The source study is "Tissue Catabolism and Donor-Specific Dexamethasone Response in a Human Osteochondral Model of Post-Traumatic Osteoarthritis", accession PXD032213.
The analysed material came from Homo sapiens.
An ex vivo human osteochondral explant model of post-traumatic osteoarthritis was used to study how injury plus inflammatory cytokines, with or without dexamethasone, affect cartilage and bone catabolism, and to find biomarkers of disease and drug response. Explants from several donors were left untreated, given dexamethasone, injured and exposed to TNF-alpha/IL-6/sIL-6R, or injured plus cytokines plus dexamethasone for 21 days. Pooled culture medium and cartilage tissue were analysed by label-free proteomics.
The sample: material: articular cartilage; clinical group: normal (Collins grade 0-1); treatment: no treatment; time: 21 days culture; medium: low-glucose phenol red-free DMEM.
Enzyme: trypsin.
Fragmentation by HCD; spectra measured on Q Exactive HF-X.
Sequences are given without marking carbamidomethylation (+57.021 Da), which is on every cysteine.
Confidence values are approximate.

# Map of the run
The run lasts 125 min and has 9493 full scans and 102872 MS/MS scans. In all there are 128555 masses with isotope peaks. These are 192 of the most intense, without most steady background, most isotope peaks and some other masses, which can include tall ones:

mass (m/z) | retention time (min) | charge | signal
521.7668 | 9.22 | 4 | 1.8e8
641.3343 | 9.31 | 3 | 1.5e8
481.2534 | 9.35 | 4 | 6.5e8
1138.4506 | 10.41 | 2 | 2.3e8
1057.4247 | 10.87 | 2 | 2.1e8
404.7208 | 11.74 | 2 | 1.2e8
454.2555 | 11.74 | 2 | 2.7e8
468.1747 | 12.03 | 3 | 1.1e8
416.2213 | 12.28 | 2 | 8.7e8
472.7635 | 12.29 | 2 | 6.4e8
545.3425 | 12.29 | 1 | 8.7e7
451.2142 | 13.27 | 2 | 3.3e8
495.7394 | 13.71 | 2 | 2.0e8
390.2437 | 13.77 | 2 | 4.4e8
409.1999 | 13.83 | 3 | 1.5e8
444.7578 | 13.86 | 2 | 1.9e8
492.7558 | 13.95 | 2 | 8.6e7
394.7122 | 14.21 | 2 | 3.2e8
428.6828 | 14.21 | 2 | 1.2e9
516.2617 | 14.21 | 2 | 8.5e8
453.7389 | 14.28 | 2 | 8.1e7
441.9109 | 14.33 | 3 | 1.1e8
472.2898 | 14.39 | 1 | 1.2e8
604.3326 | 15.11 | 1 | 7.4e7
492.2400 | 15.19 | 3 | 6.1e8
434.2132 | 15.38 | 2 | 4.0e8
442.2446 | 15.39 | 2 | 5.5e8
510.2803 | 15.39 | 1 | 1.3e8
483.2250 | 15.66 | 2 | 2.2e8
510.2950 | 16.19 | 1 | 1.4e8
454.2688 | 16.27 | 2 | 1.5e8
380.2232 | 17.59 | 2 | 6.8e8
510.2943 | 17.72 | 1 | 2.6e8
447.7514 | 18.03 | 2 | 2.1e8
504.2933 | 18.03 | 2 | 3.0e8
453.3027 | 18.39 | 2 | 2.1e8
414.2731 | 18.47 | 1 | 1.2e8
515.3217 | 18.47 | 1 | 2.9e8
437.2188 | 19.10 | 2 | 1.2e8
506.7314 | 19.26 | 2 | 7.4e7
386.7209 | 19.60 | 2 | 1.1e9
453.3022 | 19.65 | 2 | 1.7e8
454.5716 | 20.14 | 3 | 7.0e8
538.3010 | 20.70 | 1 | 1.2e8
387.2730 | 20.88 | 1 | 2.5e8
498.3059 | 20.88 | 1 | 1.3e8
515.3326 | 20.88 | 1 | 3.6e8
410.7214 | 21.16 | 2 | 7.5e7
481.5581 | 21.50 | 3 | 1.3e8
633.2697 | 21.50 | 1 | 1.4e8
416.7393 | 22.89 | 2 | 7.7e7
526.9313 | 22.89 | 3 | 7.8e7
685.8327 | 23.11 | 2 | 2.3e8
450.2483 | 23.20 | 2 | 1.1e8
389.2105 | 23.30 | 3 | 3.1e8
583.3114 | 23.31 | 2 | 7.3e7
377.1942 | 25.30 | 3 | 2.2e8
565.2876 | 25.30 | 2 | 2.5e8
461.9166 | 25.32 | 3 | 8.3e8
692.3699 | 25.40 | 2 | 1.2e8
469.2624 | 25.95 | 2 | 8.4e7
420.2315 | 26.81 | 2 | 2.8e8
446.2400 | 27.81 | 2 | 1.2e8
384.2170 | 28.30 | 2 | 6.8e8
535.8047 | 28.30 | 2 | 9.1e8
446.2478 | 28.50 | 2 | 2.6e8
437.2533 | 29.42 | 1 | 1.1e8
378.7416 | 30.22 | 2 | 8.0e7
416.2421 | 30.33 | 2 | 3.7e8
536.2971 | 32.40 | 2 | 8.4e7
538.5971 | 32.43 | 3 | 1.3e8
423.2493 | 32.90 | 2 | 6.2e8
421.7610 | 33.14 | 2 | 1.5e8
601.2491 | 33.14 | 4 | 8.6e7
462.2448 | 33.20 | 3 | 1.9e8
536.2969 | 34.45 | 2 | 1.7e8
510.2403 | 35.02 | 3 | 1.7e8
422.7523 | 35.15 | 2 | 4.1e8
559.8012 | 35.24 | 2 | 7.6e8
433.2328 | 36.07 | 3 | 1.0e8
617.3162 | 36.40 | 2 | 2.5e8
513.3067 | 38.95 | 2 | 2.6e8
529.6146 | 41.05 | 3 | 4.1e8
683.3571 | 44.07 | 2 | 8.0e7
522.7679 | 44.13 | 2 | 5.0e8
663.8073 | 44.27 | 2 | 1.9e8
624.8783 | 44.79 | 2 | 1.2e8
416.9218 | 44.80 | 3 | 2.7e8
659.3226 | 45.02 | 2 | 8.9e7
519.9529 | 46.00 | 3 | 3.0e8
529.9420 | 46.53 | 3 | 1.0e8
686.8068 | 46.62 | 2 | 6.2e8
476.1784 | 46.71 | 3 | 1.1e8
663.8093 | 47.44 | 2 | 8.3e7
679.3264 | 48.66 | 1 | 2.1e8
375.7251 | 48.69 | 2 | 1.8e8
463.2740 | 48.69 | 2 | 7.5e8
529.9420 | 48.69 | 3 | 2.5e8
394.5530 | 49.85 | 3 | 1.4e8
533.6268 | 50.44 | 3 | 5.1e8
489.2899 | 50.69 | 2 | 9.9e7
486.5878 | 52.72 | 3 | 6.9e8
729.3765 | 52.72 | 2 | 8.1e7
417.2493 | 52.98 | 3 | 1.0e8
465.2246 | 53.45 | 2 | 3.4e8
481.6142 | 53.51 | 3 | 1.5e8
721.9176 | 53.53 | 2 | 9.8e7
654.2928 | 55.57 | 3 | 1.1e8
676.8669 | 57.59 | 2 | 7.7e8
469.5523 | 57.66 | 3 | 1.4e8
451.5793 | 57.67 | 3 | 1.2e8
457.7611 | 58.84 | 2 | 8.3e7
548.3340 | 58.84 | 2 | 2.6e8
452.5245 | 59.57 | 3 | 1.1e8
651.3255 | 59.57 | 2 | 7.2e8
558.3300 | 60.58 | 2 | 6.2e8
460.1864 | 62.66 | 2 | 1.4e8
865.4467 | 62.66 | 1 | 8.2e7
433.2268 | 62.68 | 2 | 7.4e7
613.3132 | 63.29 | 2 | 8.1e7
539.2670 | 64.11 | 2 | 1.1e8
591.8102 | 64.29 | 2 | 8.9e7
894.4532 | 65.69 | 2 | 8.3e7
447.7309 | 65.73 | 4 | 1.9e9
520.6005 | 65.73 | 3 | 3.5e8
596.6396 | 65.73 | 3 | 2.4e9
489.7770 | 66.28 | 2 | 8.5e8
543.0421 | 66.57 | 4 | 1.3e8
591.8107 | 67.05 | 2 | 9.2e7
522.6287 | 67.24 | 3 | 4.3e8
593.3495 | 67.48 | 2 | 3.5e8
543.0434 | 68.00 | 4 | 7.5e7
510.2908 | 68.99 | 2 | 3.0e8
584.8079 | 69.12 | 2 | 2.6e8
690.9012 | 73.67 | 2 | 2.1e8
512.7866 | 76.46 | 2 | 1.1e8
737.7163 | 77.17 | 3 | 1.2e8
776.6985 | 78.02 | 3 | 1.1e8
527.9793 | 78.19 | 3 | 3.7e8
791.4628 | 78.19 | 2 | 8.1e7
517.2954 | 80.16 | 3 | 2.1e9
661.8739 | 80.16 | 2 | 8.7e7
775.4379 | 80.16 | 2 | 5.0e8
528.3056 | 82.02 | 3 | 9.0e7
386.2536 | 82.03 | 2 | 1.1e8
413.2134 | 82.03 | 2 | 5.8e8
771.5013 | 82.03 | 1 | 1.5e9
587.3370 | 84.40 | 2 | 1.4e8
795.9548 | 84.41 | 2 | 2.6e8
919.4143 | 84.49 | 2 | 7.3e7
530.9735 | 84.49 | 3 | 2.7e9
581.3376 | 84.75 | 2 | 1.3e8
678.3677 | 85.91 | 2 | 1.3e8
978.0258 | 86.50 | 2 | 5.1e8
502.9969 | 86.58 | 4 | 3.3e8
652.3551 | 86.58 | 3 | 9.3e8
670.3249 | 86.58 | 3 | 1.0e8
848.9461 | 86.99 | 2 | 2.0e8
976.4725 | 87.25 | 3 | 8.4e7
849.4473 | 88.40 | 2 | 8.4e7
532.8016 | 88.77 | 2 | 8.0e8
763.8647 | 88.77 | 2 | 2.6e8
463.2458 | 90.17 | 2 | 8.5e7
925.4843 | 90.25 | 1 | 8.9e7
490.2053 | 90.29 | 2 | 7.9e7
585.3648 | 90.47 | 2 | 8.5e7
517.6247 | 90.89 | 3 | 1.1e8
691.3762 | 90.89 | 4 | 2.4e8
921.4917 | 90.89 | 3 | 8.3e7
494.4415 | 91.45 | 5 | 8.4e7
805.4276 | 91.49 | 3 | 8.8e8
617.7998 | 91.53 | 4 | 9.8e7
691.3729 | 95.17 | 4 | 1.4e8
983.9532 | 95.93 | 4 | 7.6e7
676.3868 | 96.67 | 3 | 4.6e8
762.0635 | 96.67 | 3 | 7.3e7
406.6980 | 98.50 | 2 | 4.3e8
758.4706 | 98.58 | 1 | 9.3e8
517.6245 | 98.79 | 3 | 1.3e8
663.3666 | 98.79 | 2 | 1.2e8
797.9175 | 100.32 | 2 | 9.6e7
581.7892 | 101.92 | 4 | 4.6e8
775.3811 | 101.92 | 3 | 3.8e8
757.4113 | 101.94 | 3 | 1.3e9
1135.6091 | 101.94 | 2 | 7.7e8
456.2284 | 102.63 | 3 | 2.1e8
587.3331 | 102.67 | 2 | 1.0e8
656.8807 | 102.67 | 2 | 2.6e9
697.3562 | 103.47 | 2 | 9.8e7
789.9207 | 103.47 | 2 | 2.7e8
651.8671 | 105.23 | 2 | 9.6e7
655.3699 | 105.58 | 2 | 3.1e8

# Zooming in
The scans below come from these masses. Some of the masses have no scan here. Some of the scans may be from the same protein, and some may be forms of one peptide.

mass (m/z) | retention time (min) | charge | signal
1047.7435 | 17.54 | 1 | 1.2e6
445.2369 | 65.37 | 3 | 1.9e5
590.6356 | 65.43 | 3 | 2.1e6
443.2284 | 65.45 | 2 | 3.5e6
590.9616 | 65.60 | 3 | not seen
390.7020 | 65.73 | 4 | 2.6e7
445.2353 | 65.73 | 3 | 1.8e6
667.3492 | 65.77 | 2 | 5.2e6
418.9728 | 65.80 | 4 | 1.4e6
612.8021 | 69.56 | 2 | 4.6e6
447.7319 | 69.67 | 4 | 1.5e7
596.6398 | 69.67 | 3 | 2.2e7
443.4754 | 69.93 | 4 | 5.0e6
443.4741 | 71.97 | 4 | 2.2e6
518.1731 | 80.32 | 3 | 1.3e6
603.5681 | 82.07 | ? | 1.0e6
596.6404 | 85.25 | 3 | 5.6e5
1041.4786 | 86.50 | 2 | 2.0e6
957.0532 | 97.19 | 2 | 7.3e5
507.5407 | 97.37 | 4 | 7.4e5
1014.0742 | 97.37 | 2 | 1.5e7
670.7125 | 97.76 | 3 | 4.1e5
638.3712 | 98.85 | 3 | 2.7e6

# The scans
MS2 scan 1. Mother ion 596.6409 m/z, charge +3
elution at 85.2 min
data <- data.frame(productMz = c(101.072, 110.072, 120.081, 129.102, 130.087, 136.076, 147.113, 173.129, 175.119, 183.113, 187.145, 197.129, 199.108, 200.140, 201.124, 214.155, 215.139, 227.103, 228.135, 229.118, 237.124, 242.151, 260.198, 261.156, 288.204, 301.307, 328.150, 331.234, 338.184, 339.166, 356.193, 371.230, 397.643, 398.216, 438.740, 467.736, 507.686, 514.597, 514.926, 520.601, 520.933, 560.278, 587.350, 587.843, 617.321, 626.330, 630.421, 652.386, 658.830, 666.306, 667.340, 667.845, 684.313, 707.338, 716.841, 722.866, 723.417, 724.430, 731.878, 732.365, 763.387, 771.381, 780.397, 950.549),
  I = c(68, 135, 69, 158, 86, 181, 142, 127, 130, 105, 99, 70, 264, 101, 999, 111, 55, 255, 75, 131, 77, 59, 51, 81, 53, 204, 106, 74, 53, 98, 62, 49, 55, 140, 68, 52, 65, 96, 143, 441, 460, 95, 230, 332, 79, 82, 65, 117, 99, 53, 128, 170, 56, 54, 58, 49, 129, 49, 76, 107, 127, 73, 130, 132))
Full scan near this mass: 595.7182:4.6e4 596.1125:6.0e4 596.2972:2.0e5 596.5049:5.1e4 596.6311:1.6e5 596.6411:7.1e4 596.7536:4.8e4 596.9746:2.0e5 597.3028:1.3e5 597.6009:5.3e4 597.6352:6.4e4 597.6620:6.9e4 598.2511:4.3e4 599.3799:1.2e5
Fragment annotation:
- 147.113: y1
- 261.156: y2
- 398.216: y3
- 626.330: y5
- 763.387: y6
- 438.740: y7++
- 560.278: y9++
- 731.878: y12++
- 780.397: y13++
- 520.601: y13+++
- 229.118: b2
- 129.102: y1-H2O
- 130.087: y1-NH3
- 658.830: y11-NH3++
- 722.866: y12-H2O++
- 201.124: a2
- 328.150: int. PET
- 110.072: imm H
- 520.933: y13+++ iso1
Peptide call: DLPETLNELHLDHNK
Conf.: 99%

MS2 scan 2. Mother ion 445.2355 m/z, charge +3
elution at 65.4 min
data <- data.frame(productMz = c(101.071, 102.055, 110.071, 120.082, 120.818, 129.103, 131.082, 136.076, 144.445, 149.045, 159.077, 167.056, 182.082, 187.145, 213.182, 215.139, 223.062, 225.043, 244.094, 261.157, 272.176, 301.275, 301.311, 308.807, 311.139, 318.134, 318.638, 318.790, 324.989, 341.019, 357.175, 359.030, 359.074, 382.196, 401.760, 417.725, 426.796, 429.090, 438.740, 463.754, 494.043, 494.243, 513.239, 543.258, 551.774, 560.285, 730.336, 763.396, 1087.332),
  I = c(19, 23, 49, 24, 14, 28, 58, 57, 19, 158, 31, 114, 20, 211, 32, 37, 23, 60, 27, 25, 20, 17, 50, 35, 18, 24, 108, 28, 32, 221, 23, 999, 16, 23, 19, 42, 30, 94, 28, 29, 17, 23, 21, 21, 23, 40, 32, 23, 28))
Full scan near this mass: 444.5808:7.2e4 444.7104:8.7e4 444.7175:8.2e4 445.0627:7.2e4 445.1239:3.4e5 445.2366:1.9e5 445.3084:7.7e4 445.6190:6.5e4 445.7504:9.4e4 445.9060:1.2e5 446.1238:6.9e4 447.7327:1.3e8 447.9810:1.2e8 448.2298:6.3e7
Relative to scan 1, the neutral mass is about 454.22 Da lighter. Recurring here: scan 1's y2, y6, y7++ and y9++.
Fragment annotation:
- 261.157: y2
- 131.082: y2++
- 513.239: y4
- 763.396: y6
- 382.196: y6++
- 438.740: y7++
- 560.285: y9++
- 215.139: b2
- 129.103: y1-H2O
- 551.774: y9-NH3++
- 187.145: a2
- 102.055: imm E
- 110.071: imm H
Peptide call: TLNELHLDHNK
Conf.: 65%

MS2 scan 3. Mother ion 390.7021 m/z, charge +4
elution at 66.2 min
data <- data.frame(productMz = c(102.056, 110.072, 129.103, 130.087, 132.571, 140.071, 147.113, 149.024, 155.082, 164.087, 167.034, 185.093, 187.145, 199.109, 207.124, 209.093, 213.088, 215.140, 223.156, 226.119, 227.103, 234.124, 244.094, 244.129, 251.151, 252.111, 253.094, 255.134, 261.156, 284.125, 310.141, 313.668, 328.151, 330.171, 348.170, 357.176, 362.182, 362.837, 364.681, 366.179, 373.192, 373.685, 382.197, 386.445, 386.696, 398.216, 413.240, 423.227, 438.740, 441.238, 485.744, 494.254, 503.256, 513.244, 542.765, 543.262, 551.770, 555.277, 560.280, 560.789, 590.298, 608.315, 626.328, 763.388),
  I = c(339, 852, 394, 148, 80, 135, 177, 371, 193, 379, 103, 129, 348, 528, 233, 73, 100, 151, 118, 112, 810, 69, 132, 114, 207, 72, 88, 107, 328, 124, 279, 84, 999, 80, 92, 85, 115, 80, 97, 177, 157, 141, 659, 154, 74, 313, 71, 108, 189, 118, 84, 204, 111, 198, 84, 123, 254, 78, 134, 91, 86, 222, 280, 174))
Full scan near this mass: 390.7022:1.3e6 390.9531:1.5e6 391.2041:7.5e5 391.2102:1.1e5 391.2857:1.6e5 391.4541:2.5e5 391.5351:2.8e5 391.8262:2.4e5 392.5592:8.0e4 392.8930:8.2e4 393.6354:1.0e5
Against scan 1, the neutral mass is about 228.12 Da lighter. Shared peaks include scan 1's y1, y2, y3, y5, y6, y7++ and y9++.
Fragment annotation:
- 147.113: y1
- 261.156: y2
- 398.216: y3
- 513.244: y4
- 626.328: y5
- 313.668: y5++
- 763.388: y6
- 382.197: y6++
- 255.134: y6+++
- 438.740: y7++
- 503.256: y8++
- 560.280: y9++
- 227.103: b2
- 328.151: b3
- 441.238: b4
- 555.277: b5
- 129.103: y1-H2O
- 130.087: y1-NH3
- 244.129: y2-NH3
- 608.315: y5-H2O
- 373.192: y6-H2O++
- 373.685: y6-NH3++
- 494.254: y8-H2O++
- 551.770: y9-NH3++
- 209.093: b2-H2O
- 310.141: b3-H2O
- 423.227: b4-H2O
- 199.109: a2
- 413.240: a4
- 386.445: precursor-NH3++++
- 187.145: int. TL-CO
- 215.140: int. TL
- 223.156: int. LH-CO
- 244.094: int. NE
- 251.151: int. LH
- 252.111: int. HN
- 253.094: int. DH
- 357.176: int. LNE
- 366.179: int. HLD
- 102.056: imm E
- 110.072: imm H
- 386.696: precursor-NH3++++ iso1
Peptide call: PETLNELHLDHNK
Conf.: 99%

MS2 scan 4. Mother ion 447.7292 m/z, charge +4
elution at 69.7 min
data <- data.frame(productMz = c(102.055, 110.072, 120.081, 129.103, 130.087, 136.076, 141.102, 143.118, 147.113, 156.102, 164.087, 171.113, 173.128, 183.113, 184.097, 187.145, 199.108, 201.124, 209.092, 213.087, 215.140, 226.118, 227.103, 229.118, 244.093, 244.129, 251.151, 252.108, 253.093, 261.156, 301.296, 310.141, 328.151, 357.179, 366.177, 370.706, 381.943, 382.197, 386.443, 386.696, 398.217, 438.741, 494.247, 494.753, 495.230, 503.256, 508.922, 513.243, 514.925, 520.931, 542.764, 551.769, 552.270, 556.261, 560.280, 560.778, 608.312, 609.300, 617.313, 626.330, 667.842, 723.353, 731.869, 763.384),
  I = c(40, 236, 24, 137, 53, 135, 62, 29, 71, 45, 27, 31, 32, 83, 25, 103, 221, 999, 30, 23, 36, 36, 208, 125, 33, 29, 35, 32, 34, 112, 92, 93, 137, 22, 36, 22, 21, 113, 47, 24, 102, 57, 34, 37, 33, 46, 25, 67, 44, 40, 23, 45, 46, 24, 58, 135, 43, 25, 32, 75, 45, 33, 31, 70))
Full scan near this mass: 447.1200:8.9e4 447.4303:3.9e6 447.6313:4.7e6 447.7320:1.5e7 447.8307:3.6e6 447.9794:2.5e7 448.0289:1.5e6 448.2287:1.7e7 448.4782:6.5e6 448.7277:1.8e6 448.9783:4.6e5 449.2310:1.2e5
Same neutral mass as scan 1, at another charge, but 16 min earlier. Shared peaks include that scan's y1, y2, y3, y5, y6, y7++, y9++ and y12++.
Fragment annotation:
- 147.113: y1
- 261.156: y2
- 398.217: y3
- 513.243: y4
- 626.330: y5
- 763.384: y6
- 382.197: y6++
- 438.741: y7++
- 503.256: y8++
- 560.280: y9++
- 731.869: y12++
- 229.118: b2
- 556.261: b5
- 129.103: y1-H2O
- 130.087: y1-NH3
- 244.129: y2-NH3
- 495.230: y4-H2O
- 608.312: y5-H2O
- 609.300: y5-NH3
- 494.247: y8-H2O++
- 494.753: y8-NH3++
- 551.769: y9-NH3++
- 723.353: y12-NH3++
- 201.124: a2
- 187.145: int. TL-CO
- 199.108: int. PE-CO
- 209.092: int. PE-H2O
- 215.140: int. TL
- 227.103: int. PE
- 244.093: int. NE
- 251.151: int. LH
- 252.108: int. HN
- 253.093: int. DH
- 310.141: int. PET-H2O
- 328.151: int. PET
- 357.179: int. LNE
- 366.177: int. HLD
- 102.055: imm E
- 110.072: imm H
- 552.270: y9-NH3++ iso1
Peptide call: DLPETLNELHLDHNK
Conf.: 99%

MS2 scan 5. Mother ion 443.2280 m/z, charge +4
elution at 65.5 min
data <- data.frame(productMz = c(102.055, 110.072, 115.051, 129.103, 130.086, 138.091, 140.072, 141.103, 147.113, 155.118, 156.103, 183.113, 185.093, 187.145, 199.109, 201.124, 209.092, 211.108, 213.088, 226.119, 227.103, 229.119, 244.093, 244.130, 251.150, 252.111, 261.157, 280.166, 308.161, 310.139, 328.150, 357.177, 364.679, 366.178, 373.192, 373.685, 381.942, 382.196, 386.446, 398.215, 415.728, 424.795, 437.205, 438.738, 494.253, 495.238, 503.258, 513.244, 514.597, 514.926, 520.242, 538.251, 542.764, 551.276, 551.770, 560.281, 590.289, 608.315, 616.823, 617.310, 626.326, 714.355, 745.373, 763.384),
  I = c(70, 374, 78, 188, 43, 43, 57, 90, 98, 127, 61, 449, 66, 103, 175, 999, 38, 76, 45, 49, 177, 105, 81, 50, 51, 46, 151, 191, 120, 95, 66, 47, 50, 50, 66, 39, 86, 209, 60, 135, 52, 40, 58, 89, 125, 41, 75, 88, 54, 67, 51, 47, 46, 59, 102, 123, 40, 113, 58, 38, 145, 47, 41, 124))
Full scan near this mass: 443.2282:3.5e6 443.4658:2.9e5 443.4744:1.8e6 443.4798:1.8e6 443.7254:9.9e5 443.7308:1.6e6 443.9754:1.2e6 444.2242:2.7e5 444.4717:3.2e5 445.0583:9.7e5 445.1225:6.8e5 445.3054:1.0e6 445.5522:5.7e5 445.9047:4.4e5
Fragment annotation:
- 147.113: y1
- 261.157: y2
- 398.215: y3
- 513.244: y4
- 626.326: y5
- 763.384: y6
- 382.196: y6++
- 438.738: y7++
- 503.258: y8++
- 560.281: y9++
- 616.823: y10++
- 514.597: y13+++
- 229.119: b2
- 538.251: b5
- 129.103: y1-H2O
- 130.086: y1-NH3
- 244.130: y2-NH3
- 608.315: y5-H2O
- 745.373: y6-H2O
- 373.192: y6-H2O++
- 373.685: y6-NH3++
- 494.253: y8-H2O++
- 551.276: y9-H2O++
- 551.770: y9-NH3++
- 714.355: y12-NH3++
- 211.108: b2-H2O
- 308.161: b3-H2O
- 437.205: b4-H2O
- 520.242: b5-H2O
- 201.124: a2
- 185.093: int. ET[Dehydrated]-CO
- 199.109: int. PE-CO
- 209.092: int. PE-H2O
- 213.088: int. ET[Dehydrated]
- 227.103: int. PE
- 244.093: int. NE
- 251.150: int. LH
- 252.111: int. HN
- 310.139: int. PET[Dehydrated]
- 357.177: int. LNE
- 366.178: int. HLD
- 102.055: imm E
- 110.072: imm H
- 514.926: y13+++ iso1
Peptide call: DLPET[Dehydrated]LNELHLDHNK
Conf.: 30%
Alternative assignments: DLPE[Dehydrated]TLNELHLDHNK, probability 30%; D[Dehydrated]LPETLNELHLDHNK, probability 30%
Too few site-determining ions to place the modification firmly.

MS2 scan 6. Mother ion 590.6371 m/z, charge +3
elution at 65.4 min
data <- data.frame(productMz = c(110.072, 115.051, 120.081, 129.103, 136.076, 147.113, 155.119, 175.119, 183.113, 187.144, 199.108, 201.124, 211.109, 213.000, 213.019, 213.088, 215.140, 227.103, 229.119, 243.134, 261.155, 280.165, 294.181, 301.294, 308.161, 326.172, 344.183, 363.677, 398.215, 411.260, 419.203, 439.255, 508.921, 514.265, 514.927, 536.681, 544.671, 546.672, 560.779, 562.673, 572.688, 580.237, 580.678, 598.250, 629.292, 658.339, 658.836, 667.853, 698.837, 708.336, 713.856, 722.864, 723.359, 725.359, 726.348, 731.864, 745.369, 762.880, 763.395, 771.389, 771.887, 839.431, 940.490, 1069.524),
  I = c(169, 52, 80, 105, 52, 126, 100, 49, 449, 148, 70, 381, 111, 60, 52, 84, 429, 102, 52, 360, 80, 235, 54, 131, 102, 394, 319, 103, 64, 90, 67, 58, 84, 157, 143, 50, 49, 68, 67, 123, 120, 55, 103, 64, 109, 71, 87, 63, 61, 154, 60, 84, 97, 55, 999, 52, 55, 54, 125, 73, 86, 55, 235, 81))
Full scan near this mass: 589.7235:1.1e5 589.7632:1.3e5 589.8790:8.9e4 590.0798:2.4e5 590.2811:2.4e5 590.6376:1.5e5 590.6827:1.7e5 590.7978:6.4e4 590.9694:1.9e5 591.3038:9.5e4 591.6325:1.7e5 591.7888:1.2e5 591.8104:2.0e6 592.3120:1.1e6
Compared with scan 4, this peptide measures about 18.00 Da lighter. Recurring here: scan 4's b2, y1, y2, y3 and y6. Shifted by that mass, divided by the ion's charge: that scan's y12++ to 722.864.
Fragment annotation:
- 147.113: y1
- 261.155: y2
- 398.215: y3
- 763.395: y6
- 658.339: y11++
- 722.864: y12++
- 771.389: y13++
- 229.119: b2
- 326.172: b3
- 129.103: y1-H2O
- 745.369: y6-H2O
- 713.856: y12-H2O++
- 762.880: y13-NH3++
- 211.109: b2-H2O
- 308.161: b3-H2O
- 201.124: a2
- 110.072: imm H
- 658.836: y11++ iso1
- 723.359: y12++ iso1
- 771.887: y13++ iso1
Peptide call: DLPET[Dehydrated]LNELHLDHNK
Conf.: 50%
Alternative assignments: DLPETLNE[Dehydrated]LHLDHNK, probability 25%; DLPETLNELHLD[Dehydrated]HNK, probability 5%
Too few site-determining ions to place the modification firmly.

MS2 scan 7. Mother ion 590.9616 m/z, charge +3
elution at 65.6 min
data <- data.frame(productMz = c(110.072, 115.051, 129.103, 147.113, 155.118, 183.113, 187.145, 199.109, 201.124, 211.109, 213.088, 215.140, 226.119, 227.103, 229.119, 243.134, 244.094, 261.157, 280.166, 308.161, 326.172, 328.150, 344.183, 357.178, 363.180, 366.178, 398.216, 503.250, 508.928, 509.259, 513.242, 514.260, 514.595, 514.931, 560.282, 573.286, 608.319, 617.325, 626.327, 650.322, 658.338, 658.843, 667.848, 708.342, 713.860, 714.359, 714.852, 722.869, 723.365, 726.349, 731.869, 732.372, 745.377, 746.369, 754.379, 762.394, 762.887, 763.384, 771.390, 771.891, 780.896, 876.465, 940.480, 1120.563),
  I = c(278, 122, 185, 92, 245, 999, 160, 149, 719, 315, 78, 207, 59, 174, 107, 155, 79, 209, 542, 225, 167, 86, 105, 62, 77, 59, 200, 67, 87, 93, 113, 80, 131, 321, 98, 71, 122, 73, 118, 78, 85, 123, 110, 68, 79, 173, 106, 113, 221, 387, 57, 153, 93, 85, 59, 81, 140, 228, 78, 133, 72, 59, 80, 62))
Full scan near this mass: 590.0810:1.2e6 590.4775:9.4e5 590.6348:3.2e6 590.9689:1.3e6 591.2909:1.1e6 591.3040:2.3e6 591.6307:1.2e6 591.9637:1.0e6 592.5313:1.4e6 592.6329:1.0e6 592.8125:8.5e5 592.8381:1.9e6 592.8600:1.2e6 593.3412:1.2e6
Compared with scan 4, the neutral mass is about 17.02 Da lighter. The peaks in common include that scan's b2, y1, y2, y3, y4, y5, y6 and y8++. Moved by the same mass, divided by the ion's charge: that scan's y12++ to 723.365.
Fragment annotation:
- 147.113: y1
- 261.157: y2
- 398.216: y3
- 513.242: y4
- 626.327: y5
- 763.384: y6
- 876.465: y7
- 503.250: y8++
- 608.319: y10++
- 658.843: y11++
- 723.365: y12++
- 771.891: y13++
- 229.119: b2
- 326.172: b3
- 573.286: b10++
- 129.103: y1-H2O
- 745.377: y6-H2O
- 746.369: y6-NH3
- 650.322: y11-NH3++
- 714.359: y12-H2O++
- 714.852: y12-NH3++
- 762.887: y13-H2O++
- 211.109: b2-H2O
- 308.161: b3-H2O
- 201.124: a2
- 187.145: int. TL-CO
- 199.109: int. PE-CO
- 215.140: int. TL
- 227.103: int. PE
- 243.134: int. EL
- 328.150: int. PET
- 344.183: int. ETL
- 366.178: int. HLD
- 110.072: imm H
Peptide call: DLPETLN[Ammonia-loss]ELHLDHNK
Conf.: 55%

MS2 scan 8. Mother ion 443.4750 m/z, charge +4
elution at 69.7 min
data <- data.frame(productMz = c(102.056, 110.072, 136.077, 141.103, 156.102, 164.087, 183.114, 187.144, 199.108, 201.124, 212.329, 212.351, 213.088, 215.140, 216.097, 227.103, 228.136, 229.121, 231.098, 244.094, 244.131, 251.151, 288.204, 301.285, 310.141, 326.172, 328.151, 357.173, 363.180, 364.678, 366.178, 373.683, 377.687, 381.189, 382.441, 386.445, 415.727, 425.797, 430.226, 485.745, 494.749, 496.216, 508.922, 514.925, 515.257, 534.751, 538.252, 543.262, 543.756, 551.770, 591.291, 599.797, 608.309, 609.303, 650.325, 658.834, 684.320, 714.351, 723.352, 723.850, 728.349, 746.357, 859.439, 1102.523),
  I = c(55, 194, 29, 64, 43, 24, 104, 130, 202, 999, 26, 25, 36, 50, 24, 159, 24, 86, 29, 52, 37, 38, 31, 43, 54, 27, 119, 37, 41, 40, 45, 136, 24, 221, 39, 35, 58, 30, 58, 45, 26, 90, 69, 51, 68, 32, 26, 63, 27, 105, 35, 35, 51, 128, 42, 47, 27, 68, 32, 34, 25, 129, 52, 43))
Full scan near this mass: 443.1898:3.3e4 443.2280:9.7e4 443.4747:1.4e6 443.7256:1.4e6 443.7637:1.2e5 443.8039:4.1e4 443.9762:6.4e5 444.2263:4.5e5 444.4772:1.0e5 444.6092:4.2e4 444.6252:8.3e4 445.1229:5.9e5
Against scan 4, this peptide measures about 17.02 Da lighter. The peaks in common include scan 4's b2. Moved by the same mass, divided by the ion's charge: scan 4's y3 to 381.189, y4 to 496.216, y5 to 609.303, y6 to 746.357, y6++ to 373.683.
Fragment annotation:
- 244.131: y2
- 381.189: y3
- 496.216: y4
- 609.303: y5
- 746.357: y6
- 373.683: y6++
- 859.439: y7
- 430.226: y7++
- 494.749: y8++
- 1102.523: y9
- 551.770: y9++
- 608.309: y10++
- 658.834: y11++
- 723.352: y12++
- 514.925: y13+++
- 386.445: y13++++
- 229.121: b2
- 326.172: b3
- 227.103: y2-NH3
- 363.180: y3-H2O
- 591.291: y5-H2O
- 728.349: y6-H2O
- 364.678: y6-H2O++
- 485.745: y8-H2O++
- 543.262: y9-NH3++
- 599.797: y10-NH3++
- 650.325: y11-NH3++
- 714.351: y12-H2O++
- 538.252: b5-H2O
- 201.124: a2
- 187.144: int. TL-CO
- 213.088: int. ET-H2O
- 215.140: int. TL
- 216.097: int. NE-CO
- 228.136: int. LN
- 231.098: int. ET
- 244.094: int. NE
- 251.151: int. LH
- 310.141: int. PET-H2O
- 328.151: int. PET
- 366.178: int. HLD
- 684.320: int. PETLNE
- 102.056: imm E
- 110.072: imm H
- 515.257: y13+++ iso1
- 723.850: y12++ iso1
Peptide call: DLPETLNELHLDHN[Ammonia-loss]K
Conf.: 70%

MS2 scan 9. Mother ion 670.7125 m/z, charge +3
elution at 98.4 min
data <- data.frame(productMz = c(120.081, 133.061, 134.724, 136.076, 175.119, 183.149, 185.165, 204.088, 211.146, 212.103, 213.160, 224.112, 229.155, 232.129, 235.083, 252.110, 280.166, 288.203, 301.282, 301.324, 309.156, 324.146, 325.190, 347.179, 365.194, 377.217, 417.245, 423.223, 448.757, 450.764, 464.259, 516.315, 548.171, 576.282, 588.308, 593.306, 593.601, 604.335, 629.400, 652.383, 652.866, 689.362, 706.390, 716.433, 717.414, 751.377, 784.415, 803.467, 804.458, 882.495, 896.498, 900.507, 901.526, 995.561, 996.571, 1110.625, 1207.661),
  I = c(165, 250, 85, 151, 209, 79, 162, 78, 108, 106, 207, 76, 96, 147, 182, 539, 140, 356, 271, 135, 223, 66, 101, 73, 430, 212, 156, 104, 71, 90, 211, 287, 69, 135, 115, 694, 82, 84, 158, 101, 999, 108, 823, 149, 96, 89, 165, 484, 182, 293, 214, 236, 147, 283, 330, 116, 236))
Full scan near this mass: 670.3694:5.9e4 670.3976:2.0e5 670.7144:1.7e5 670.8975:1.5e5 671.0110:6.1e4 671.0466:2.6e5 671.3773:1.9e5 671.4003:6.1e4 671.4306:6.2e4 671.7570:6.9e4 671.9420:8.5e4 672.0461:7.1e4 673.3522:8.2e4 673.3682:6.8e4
Fragment annotation:
- 175.119: y1
- 288.203: y2
- 417.245: y3
- 516.315: y4
- 629.400: y5
- 716.433: y6
- 803.467: y7
- 450.764: y8++
- 1110.625: y10
- 652.866: y12++
- 252.110: b2
- 365.194: b3
- 464.259: b4
- 593.306: b5
- 706.390: b6
- 900.507: b8
- 1207.661: b11
- 604.335: b11++
- 996.571: y9-NH3
- 235.083: b2-NH3
- 347.179: b3-H2O
- 576.282: b5-NH3
- 689.362: b6-NH3
- 882.495: b8-H2O
- 224.112: a2
- 183.149: int. IP-CO
- 185.165: int. LV-CO
- 211.146: int. IP
- 213.160: int. LV
Peptide call: NHLVEIPPN[Ammonia-loss]LPSSLVELR
Conf.: 65%

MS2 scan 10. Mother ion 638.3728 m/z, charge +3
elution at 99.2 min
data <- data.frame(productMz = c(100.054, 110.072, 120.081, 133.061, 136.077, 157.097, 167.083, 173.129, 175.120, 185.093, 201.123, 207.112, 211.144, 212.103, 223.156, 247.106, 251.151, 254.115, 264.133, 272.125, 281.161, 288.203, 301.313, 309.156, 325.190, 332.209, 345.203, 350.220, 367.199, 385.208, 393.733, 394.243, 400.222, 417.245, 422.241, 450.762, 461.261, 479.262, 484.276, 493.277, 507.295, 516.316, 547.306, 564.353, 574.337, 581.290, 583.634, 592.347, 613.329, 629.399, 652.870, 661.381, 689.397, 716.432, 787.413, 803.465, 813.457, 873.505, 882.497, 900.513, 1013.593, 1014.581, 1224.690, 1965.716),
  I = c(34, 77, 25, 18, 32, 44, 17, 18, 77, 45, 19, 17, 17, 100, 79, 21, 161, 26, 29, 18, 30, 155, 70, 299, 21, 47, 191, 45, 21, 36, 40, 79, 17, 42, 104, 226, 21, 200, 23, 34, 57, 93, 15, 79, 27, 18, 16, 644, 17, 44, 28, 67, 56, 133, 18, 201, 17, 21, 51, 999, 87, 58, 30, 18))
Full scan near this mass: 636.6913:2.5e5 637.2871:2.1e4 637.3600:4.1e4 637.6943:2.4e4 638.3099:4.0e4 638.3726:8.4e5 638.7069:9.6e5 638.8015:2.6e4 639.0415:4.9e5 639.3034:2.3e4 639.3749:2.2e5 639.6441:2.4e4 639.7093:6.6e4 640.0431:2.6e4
Fragment annotation:
- 175.120: y1
- 288.203: y2
- 417.245: y3
- 516.316: y4
- 629.399: y5
- 716.432: y6
- 803.465: y7
- 900.513: y8
- 450.762: y8++
- 1224.690: y11
- 661.381: y12++
- 251.151: b2
- 350.220: b3
- 479.262: b4
- 592.347: b5
- 689.397: b6
- 345.203: b6++
- 393.733: b7++
- 1013.593: b9
- 507.295: b9++
- 813.457: b15++
- 400.222: y3-NH3
- 652.870: y12-NH3++
- 332.209: b3-H2O
- 574.337: b5-H2O
- 547.306: b10-NH3++
- 223.156: a2
- 564.353: a5
- 157.097: int. PS-CO
- 167.083: int. PS-H2O
- 173.129: int. SL-CO
- 185.093: int. PS
- 201.123: int. SL
- 211.144: int. IP
- 212.103: int. PN
- 254.115: int. PSS-H2O
- 272.125: int. PSS
- 309.156: int. PPN
- 325.190: int. PNL
- 385.208: int. LPSS
- 422.241: int. IPPN
- 484.276: int. PSSLV
- 110.072: imm H
Peptide call: HLVEIPPNLPSSLVELR
Conf.: 99%

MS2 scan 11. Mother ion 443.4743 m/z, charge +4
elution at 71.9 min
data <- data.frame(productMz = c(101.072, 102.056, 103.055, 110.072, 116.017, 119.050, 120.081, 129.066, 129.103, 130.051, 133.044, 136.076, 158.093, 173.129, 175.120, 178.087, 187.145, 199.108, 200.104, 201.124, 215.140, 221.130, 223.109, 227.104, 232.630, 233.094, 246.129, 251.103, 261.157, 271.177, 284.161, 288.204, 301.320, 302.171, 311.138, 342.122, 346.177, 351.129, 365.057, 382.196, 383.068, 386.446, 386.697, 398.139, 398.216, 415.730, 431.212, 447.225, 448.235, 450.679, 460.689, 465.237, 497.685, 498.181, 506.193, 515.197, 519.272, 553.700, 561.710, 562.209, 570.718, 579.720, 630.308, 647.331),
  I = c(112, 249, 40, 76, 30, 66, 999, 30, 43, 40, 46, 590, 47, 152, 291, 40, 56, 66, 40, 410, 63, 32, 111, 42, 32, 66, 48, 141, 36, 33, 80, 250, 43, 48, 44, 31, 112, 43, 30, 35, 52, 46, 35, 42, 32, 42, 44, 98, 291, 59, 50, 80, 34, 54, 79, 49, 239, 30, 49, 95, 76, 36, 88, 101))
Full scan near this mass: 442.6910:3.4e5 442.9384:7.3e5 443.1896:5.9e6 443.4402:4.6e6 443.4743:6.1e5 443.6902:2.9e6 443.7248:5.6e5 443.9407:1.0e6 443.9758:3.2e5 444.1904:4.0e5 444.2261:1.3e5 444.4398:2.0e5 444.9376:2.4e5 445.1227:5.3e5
Fragment annotation: -
Peptide call: no peptide assigned

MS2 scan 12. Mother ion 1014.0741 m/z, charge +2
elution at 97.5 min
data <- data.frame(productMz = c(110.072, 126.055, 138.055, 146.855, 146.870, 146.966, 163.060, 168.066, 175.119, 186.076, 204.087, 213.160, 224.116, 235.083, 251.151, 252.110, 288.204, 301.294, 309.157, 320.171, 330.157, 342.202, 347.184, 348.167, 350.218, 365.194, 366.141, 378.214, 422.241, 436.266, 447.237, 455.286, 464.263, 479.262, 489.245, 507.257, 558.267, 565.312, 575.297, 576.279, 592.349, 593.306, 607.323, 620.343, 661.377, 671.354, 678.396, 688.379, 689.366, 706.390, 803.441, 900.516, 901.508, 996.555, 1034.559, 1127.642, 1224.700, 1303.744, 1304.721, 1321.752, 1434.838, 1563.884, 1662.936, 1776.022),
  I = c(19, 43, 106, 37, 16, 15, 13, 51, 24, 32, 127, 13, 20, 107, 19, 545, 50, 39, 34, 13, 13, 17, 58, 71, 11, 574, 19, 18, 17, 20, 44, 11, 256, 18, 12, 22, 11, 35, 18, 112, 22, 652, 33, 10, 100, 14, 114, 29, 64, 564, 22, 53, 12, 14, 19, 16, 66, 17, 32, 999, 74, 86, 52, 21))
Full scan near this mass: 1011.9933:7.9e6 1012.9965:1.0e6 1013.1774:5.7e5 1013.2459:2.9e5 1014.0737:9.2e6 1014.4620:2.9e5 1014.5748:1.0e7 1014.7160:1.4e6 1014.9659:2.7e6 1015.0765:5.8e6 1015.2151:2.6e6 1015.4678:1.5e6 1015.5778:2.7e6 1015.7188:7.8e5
Compared with scan 10, this peptide measures about 114.04 Da heavier. Shared peaks include that scan's y1, y2, y8, y11 and y12++. Moved by the same mass: scan 10's b2 to 365.194 (b3 here), b3 to 464.263 (b4 here), b4 to 593.306 (b5 here), b5 to 706.390 (b6 here), b6 to 803.441 (b7 here).
Fragment annotation:
- 175.119: y1
- 288.204: y2
- 900.516: y8
- 1224.700: y11
- 1321.752: y12
- 661.377: y12++
- 1434.838: y13
- 1563.884: y14
- 1662.936: y15
- 1776.022: y16
- 252.110: b2
- 365.194: b3
- 464.263: b4
- 593.306: b5
- 706.390: b6
- 803.441: b7
- 1303.744: y12-H2O
- 1304.721: y12-NH3
- 235.083: b2-NH3
- 347.184: b3-H2O
- 348.167: b3-NH3
- 447.237: b4-NH3
- 575.297: b5-H2O
- 576.279: b5-NH3
- 688.379: b6-H2O
- 689.366: b6-NH3
- 224.116: a2
- 436.266: a4
- 565.312: a5
- 678.396: a6
- 213.160: int. LV
- 251.151: int. HL
- 309.157: int. PPN
- 342.202: int. LVE
- 350.218: int. HLV
- 422.241: int. IPPN
- 455.286: int. LVEI
- 479.262: int. HLVE
- 110.072: imm H
Peptide call: NHLVEIPPNLPSSLVELR
Conf.: 99%

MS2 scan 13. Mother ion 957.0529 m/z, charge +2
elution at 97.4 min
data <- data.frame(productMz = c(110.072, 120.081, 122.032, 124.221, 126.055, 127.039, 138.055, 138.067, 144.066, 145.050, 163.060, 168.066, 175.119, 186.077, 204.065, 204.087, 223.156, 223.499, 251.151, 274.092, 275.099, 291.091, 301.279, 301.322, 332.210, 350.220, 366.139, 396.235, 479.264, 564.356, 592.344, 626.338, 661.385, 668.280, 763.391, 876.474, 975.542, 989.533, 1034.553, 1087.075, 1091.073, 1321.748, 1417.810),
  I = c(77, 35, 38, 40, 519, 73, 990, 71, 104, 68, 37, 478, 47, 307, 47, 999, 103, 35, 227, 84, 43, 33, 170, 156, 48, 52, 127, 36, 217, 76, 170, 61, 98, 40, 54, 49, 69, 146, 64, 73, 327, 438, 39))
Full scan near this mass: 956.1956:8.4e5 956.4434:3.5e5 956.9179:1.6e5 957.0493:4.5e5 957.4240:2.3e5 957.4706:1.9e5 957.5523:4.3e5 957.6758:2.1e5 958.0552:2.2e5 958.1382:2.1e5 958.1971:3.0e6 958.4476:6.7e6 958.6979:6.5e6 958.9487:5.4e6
The same neutral mass as scan 10, at another charge, but 2 min earlier. The peaks in common include scan 10's b2, b3, b4, b5, y1 and y12++.
Fragment annotation:
- 175.119: y1
- 1321.748: y12
- 661.385: y12++
- 251.151: b2
- 350.220: b3
- 479.264: b4
- 592.344: b5
- 1417.810: y13-NH3
- 332.210: b3-H2O
- 223.156: a2
- 564.356: a5
- 110.072: imm H
Peptide call: HLVEIPPNLPSSLVELR
Conf.: 80%

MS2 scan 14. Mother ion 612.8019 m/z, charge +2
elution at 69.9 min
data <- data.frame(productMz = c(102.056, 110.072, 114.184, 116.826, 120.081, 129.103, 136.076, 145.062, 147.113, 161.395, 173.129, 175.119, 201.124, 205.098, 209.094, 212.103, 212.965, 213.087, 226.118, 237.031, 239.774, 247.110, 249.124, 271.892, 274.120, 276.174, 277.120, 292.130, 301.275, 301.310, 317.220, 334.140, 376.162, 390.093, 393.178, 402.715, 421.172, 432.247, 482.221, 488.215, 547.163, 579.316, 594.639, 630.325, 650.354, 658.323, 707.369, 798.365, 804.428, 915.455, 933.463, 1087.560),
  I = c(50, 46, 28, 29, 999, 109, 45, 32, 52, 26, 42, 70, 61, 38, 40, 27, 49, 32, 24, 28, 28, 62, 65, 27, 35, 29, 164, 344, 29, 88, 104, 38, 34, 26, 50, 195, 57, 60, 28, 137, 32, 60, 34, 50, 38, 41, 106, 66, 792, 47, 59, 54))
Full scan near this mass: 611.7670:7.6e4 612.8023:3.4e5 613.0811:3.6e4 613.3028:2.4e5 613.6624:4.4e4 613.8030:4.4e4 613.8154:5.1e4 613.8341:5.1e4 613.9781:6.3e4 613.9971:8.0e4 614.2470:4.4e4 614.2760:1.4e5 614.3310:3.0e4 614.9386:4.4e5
Fragment annotation:
- 147.113: y1
- 317.220: y3
- 432.247: y4
- 579.316: y5
- 650.354: y6
- 707.369: y7
- 804.428: y8
- 402.715: y8++
- 933.463: y9
- 145.062: b2
- 292.130: b3
- 421.172: b4
- 129.103: y1-H2O
- 915.455: y9-H2O
- 274.120: b3-H2O
- 393.178: a4
- 205.098: int. GF
- 226.118: int. PGA
- 249.124: int. FE-CO
- 277.120: int. FE
- 334.140: int. GFE
- 488.215: int. PGAFD
- 102.056: imm E
- 120.081: imm F
Peptide call: SGFEPGAFDGLK
Conf.: 99%

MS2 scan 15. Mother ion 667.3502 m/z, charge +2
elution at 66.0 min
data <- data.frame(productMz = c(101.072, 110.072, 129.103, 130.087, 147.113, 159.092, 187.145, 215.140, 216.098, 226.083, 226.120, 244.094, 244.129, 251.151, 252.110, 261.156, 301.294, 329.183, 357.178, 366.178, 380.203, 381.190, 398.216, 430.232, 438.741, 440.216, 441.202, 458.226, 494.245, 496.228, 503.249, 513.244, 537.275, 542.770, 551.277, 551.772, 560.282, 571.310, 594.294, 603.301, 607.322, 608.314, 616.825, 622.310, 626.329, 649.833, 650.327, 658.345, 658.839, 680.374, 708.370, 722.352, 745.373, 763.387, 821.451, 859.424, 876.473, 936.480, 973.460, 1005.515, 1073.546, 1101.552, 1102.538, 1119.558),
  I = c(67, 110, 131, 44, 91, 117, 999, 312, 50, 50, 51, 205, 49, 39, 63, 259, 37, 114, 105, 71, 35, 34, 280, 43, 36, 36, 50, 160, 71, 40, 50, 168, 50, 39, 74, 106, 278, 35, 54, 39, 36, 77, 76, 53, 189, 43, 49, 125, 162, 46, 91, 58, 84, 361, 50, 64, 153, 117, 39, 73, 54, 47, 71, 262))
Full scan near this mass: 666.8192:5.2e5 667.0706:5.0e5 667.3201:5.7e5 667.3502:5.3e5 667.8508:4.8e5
Compared with scan 3, this peptide measures about 226.09 Da lighter. Shared peaks include that scan's y1, y2, y3, y4, y5, y6, y7++ and y9++. Shifted by that mass: that scan's b4 to 215.140 (b2 here), b5 to 329.183 (b3 here).
Fragment annotation:
- 147.113: y1
- 261.156: y2
- 398.216: y3
- 513.244: y4
- 626.329: y5
- 763.387: y6
- 876.473: y7
- 438.741: y7++
- 1005.515: y8
- 1119.558: y9
- 560.282: y9++
- 616.825: y10++
- 215.140: b2
- 329.183: b3
- 458.226: b4
- 571.310: b5
- 708.370: b6
- 821.451: b7
- 936.480: b8
- 1073.546: b9
- 537.275: b9++
- 594.294: b10++
- 129.103: y1-H2O
- 130.087: y1-NH3
- 244.129: y2-NH3
- 380.203: y3-H2O
- 381.190: y3-NH3
- 608.314: y5-H2O
- 745.373: y6-H2O
- 1101.552: y9-H2O
- 1102.538: y9-NH3
- 551.277: y9-H2O++
- 551.772: y9-NH3++
- 440.216: b4-H2O
- 441.202: b4-NH3
- 187.145: a2
- 430.232: a4
- 680.374: a6
- 658.345: precursor-H2O++
- 658.839: precursor-NH3++
- 216.098: int. NE-CO
- 226.083: int. NE-H2O
- 244.094: int. NE
- 251.151: int. LH
- 252.110: int. HN
- 357.178: int. LNE
- 366.178: int. HLD
- 110.072: imm H
Peptide call: TLNELHLDHNK
Conf.: 99%

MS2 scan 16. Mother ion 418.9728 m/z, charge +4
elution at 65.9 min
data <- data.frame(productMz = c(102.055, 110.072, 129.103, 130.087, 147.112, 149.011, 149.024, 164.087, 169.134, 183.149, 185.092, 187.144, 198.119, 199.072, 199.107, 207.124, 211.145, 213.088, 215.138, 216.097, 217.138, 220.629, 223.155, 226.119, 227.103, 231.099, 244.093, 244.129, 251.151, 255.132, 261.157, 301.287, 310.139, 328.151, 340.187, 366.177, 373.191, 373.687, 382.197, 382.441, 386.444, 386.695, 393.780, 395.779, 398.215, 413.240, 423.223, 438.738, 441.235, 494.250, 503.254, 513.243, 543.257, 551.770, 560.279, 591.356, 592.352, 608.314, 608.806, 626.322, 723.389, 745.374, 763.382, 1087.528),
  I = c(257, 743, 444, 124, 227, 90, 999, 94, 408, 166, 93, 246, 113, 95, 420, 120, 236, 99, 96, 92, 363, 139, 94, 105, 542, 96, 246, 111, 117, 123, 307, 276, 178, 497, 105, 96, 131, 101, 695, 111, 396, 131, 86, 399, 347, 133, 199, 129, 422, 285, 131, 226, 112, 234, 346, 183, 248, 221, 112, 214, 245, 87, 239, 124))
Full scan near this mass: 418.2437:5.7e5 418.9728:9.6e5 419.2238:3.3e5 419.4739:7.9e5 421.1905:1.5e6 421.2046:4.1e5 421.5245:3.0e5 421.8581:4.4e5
Compared with scan 3, this peptide measures about 113.08 Da heavier. The peaks in common include scan 3's y4, y5, y6, y6++, y6+++, y7++, y8++ and y9++. Shifted by that mass: that scan's b2 to 340.187 (b3 here), b3 to 441.235 (b4 here).
Fragment annotation:
- 147.112: y1
- 261.157: y2
- 398.215: y3
- 513.243: y4
- 626.322: y5
- 763.382: y6
- 382.197: y6++
- 255.132: y6+++
- 438.738: y7++
- 503.254: y8++
- 560.279: y9++
- 211.145: b2
- 340.187: b3
- 441.235: b4
- 129.103: y1-H2O
- 130.087: y1-NH3
- 244.129: y2-NH3
- 608.314: y5-H2O
- 745.374: y6-H2O
- 373.191: y6-H2O++
- 373.687: y6-NH3++
- 494.250: y8-H2O++
- 551.770: y9-NH3++
- 423.223: b4-H2O
- 183.149: a2
- 413.240: a4
- 187.144: int. TL-CO
- 199.107: int. PE-CO
- 213.088: int. ET-H2O
- 215.138: int. TL
- 216.097: int. NE-CO
- 223.155: int. LH-CO
- 227.103: int. PE
- 231.099: int. ET
- 244.093: int. NE
- 251.151: int. LH
- 310.139: int. PET-H2O
- 328.151: int. PET
- 366.177: int. HLD
- 102.055: imm E
- 110.072: imm H
Peptide call: LPETLNELHLDHNK
Conf.: 99%

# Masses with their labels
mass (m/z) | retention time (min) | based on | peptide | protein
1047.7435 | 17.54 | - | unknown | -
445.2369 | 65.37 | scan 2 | TLNELHLDHNK (uncertain) | BGN, if the peptide is right
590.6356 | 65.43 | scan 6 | DLPET[Dehydrated]LNELHLDHNK (site uncertain) | BGN
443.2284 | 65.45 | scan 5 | DLPET[Dehydrated]LNELHLDHNK (site uncertain) | BGN
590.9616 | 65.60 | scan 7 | DLPETLN[Ammonia-loss]ELHLDHNK (uncertain) | BGN, if the peptide is right
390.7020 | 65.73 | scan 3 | PETLNELHLDHNK | BGN
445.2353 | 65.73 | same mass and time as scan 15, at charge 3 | TLNELHLDHNK | BGN
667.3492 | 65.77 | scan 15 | TLNELHLDHNK | BGN
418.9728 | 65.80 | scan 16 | LPETLNELHLDHNK | BGN
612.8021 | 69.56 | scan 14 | SGFEPGAFDGLK | BGN
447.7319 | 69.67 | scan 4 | DLPETLNELHLDHNK | BGN
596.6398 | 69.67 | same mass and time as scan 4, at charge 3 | DLPETLNELHLDHNK | BGN
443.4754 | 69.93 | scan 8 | DLPETLNELHLDHN[Ammonia-loss]K (uncertain) | BGN, if the peptide is right
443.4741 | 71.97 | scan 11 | unknown | -
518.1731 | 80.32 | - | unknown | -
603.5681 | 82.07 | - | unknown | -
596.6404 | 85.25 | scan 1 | DLPETLNELHLDHNK | BGN
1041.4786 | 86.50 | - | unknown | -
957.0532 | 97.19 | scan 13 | HLVEIPPNLPSSLVELR (uncertain) | BGN, if the peptide is right
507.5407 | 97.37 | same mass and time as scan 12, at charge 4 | NHLVEIPPNLPSSLVELR | BGN
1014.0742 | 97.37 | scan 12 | NHLVEIPPNLPSSLVELR | BGN
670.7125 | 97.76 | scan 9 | NHLVEIPPN[Ammonia-loss]LPSSLVELR (uncertain) | BGN, if the peptide is right
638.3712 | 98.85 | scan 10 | HLVEIPPNLPSSLVELR | BGN

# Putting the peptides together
- Scans 1, 3, 4, 5, 6, 10, 12, 14, 15 and 16: 7 peptides of Biglycan (BGN, P21810). These scans cover residues 148-165, 198-209 and 226-240 of its 368 residues. Scans 2, 7, 8, 9 and 13 may belong here too.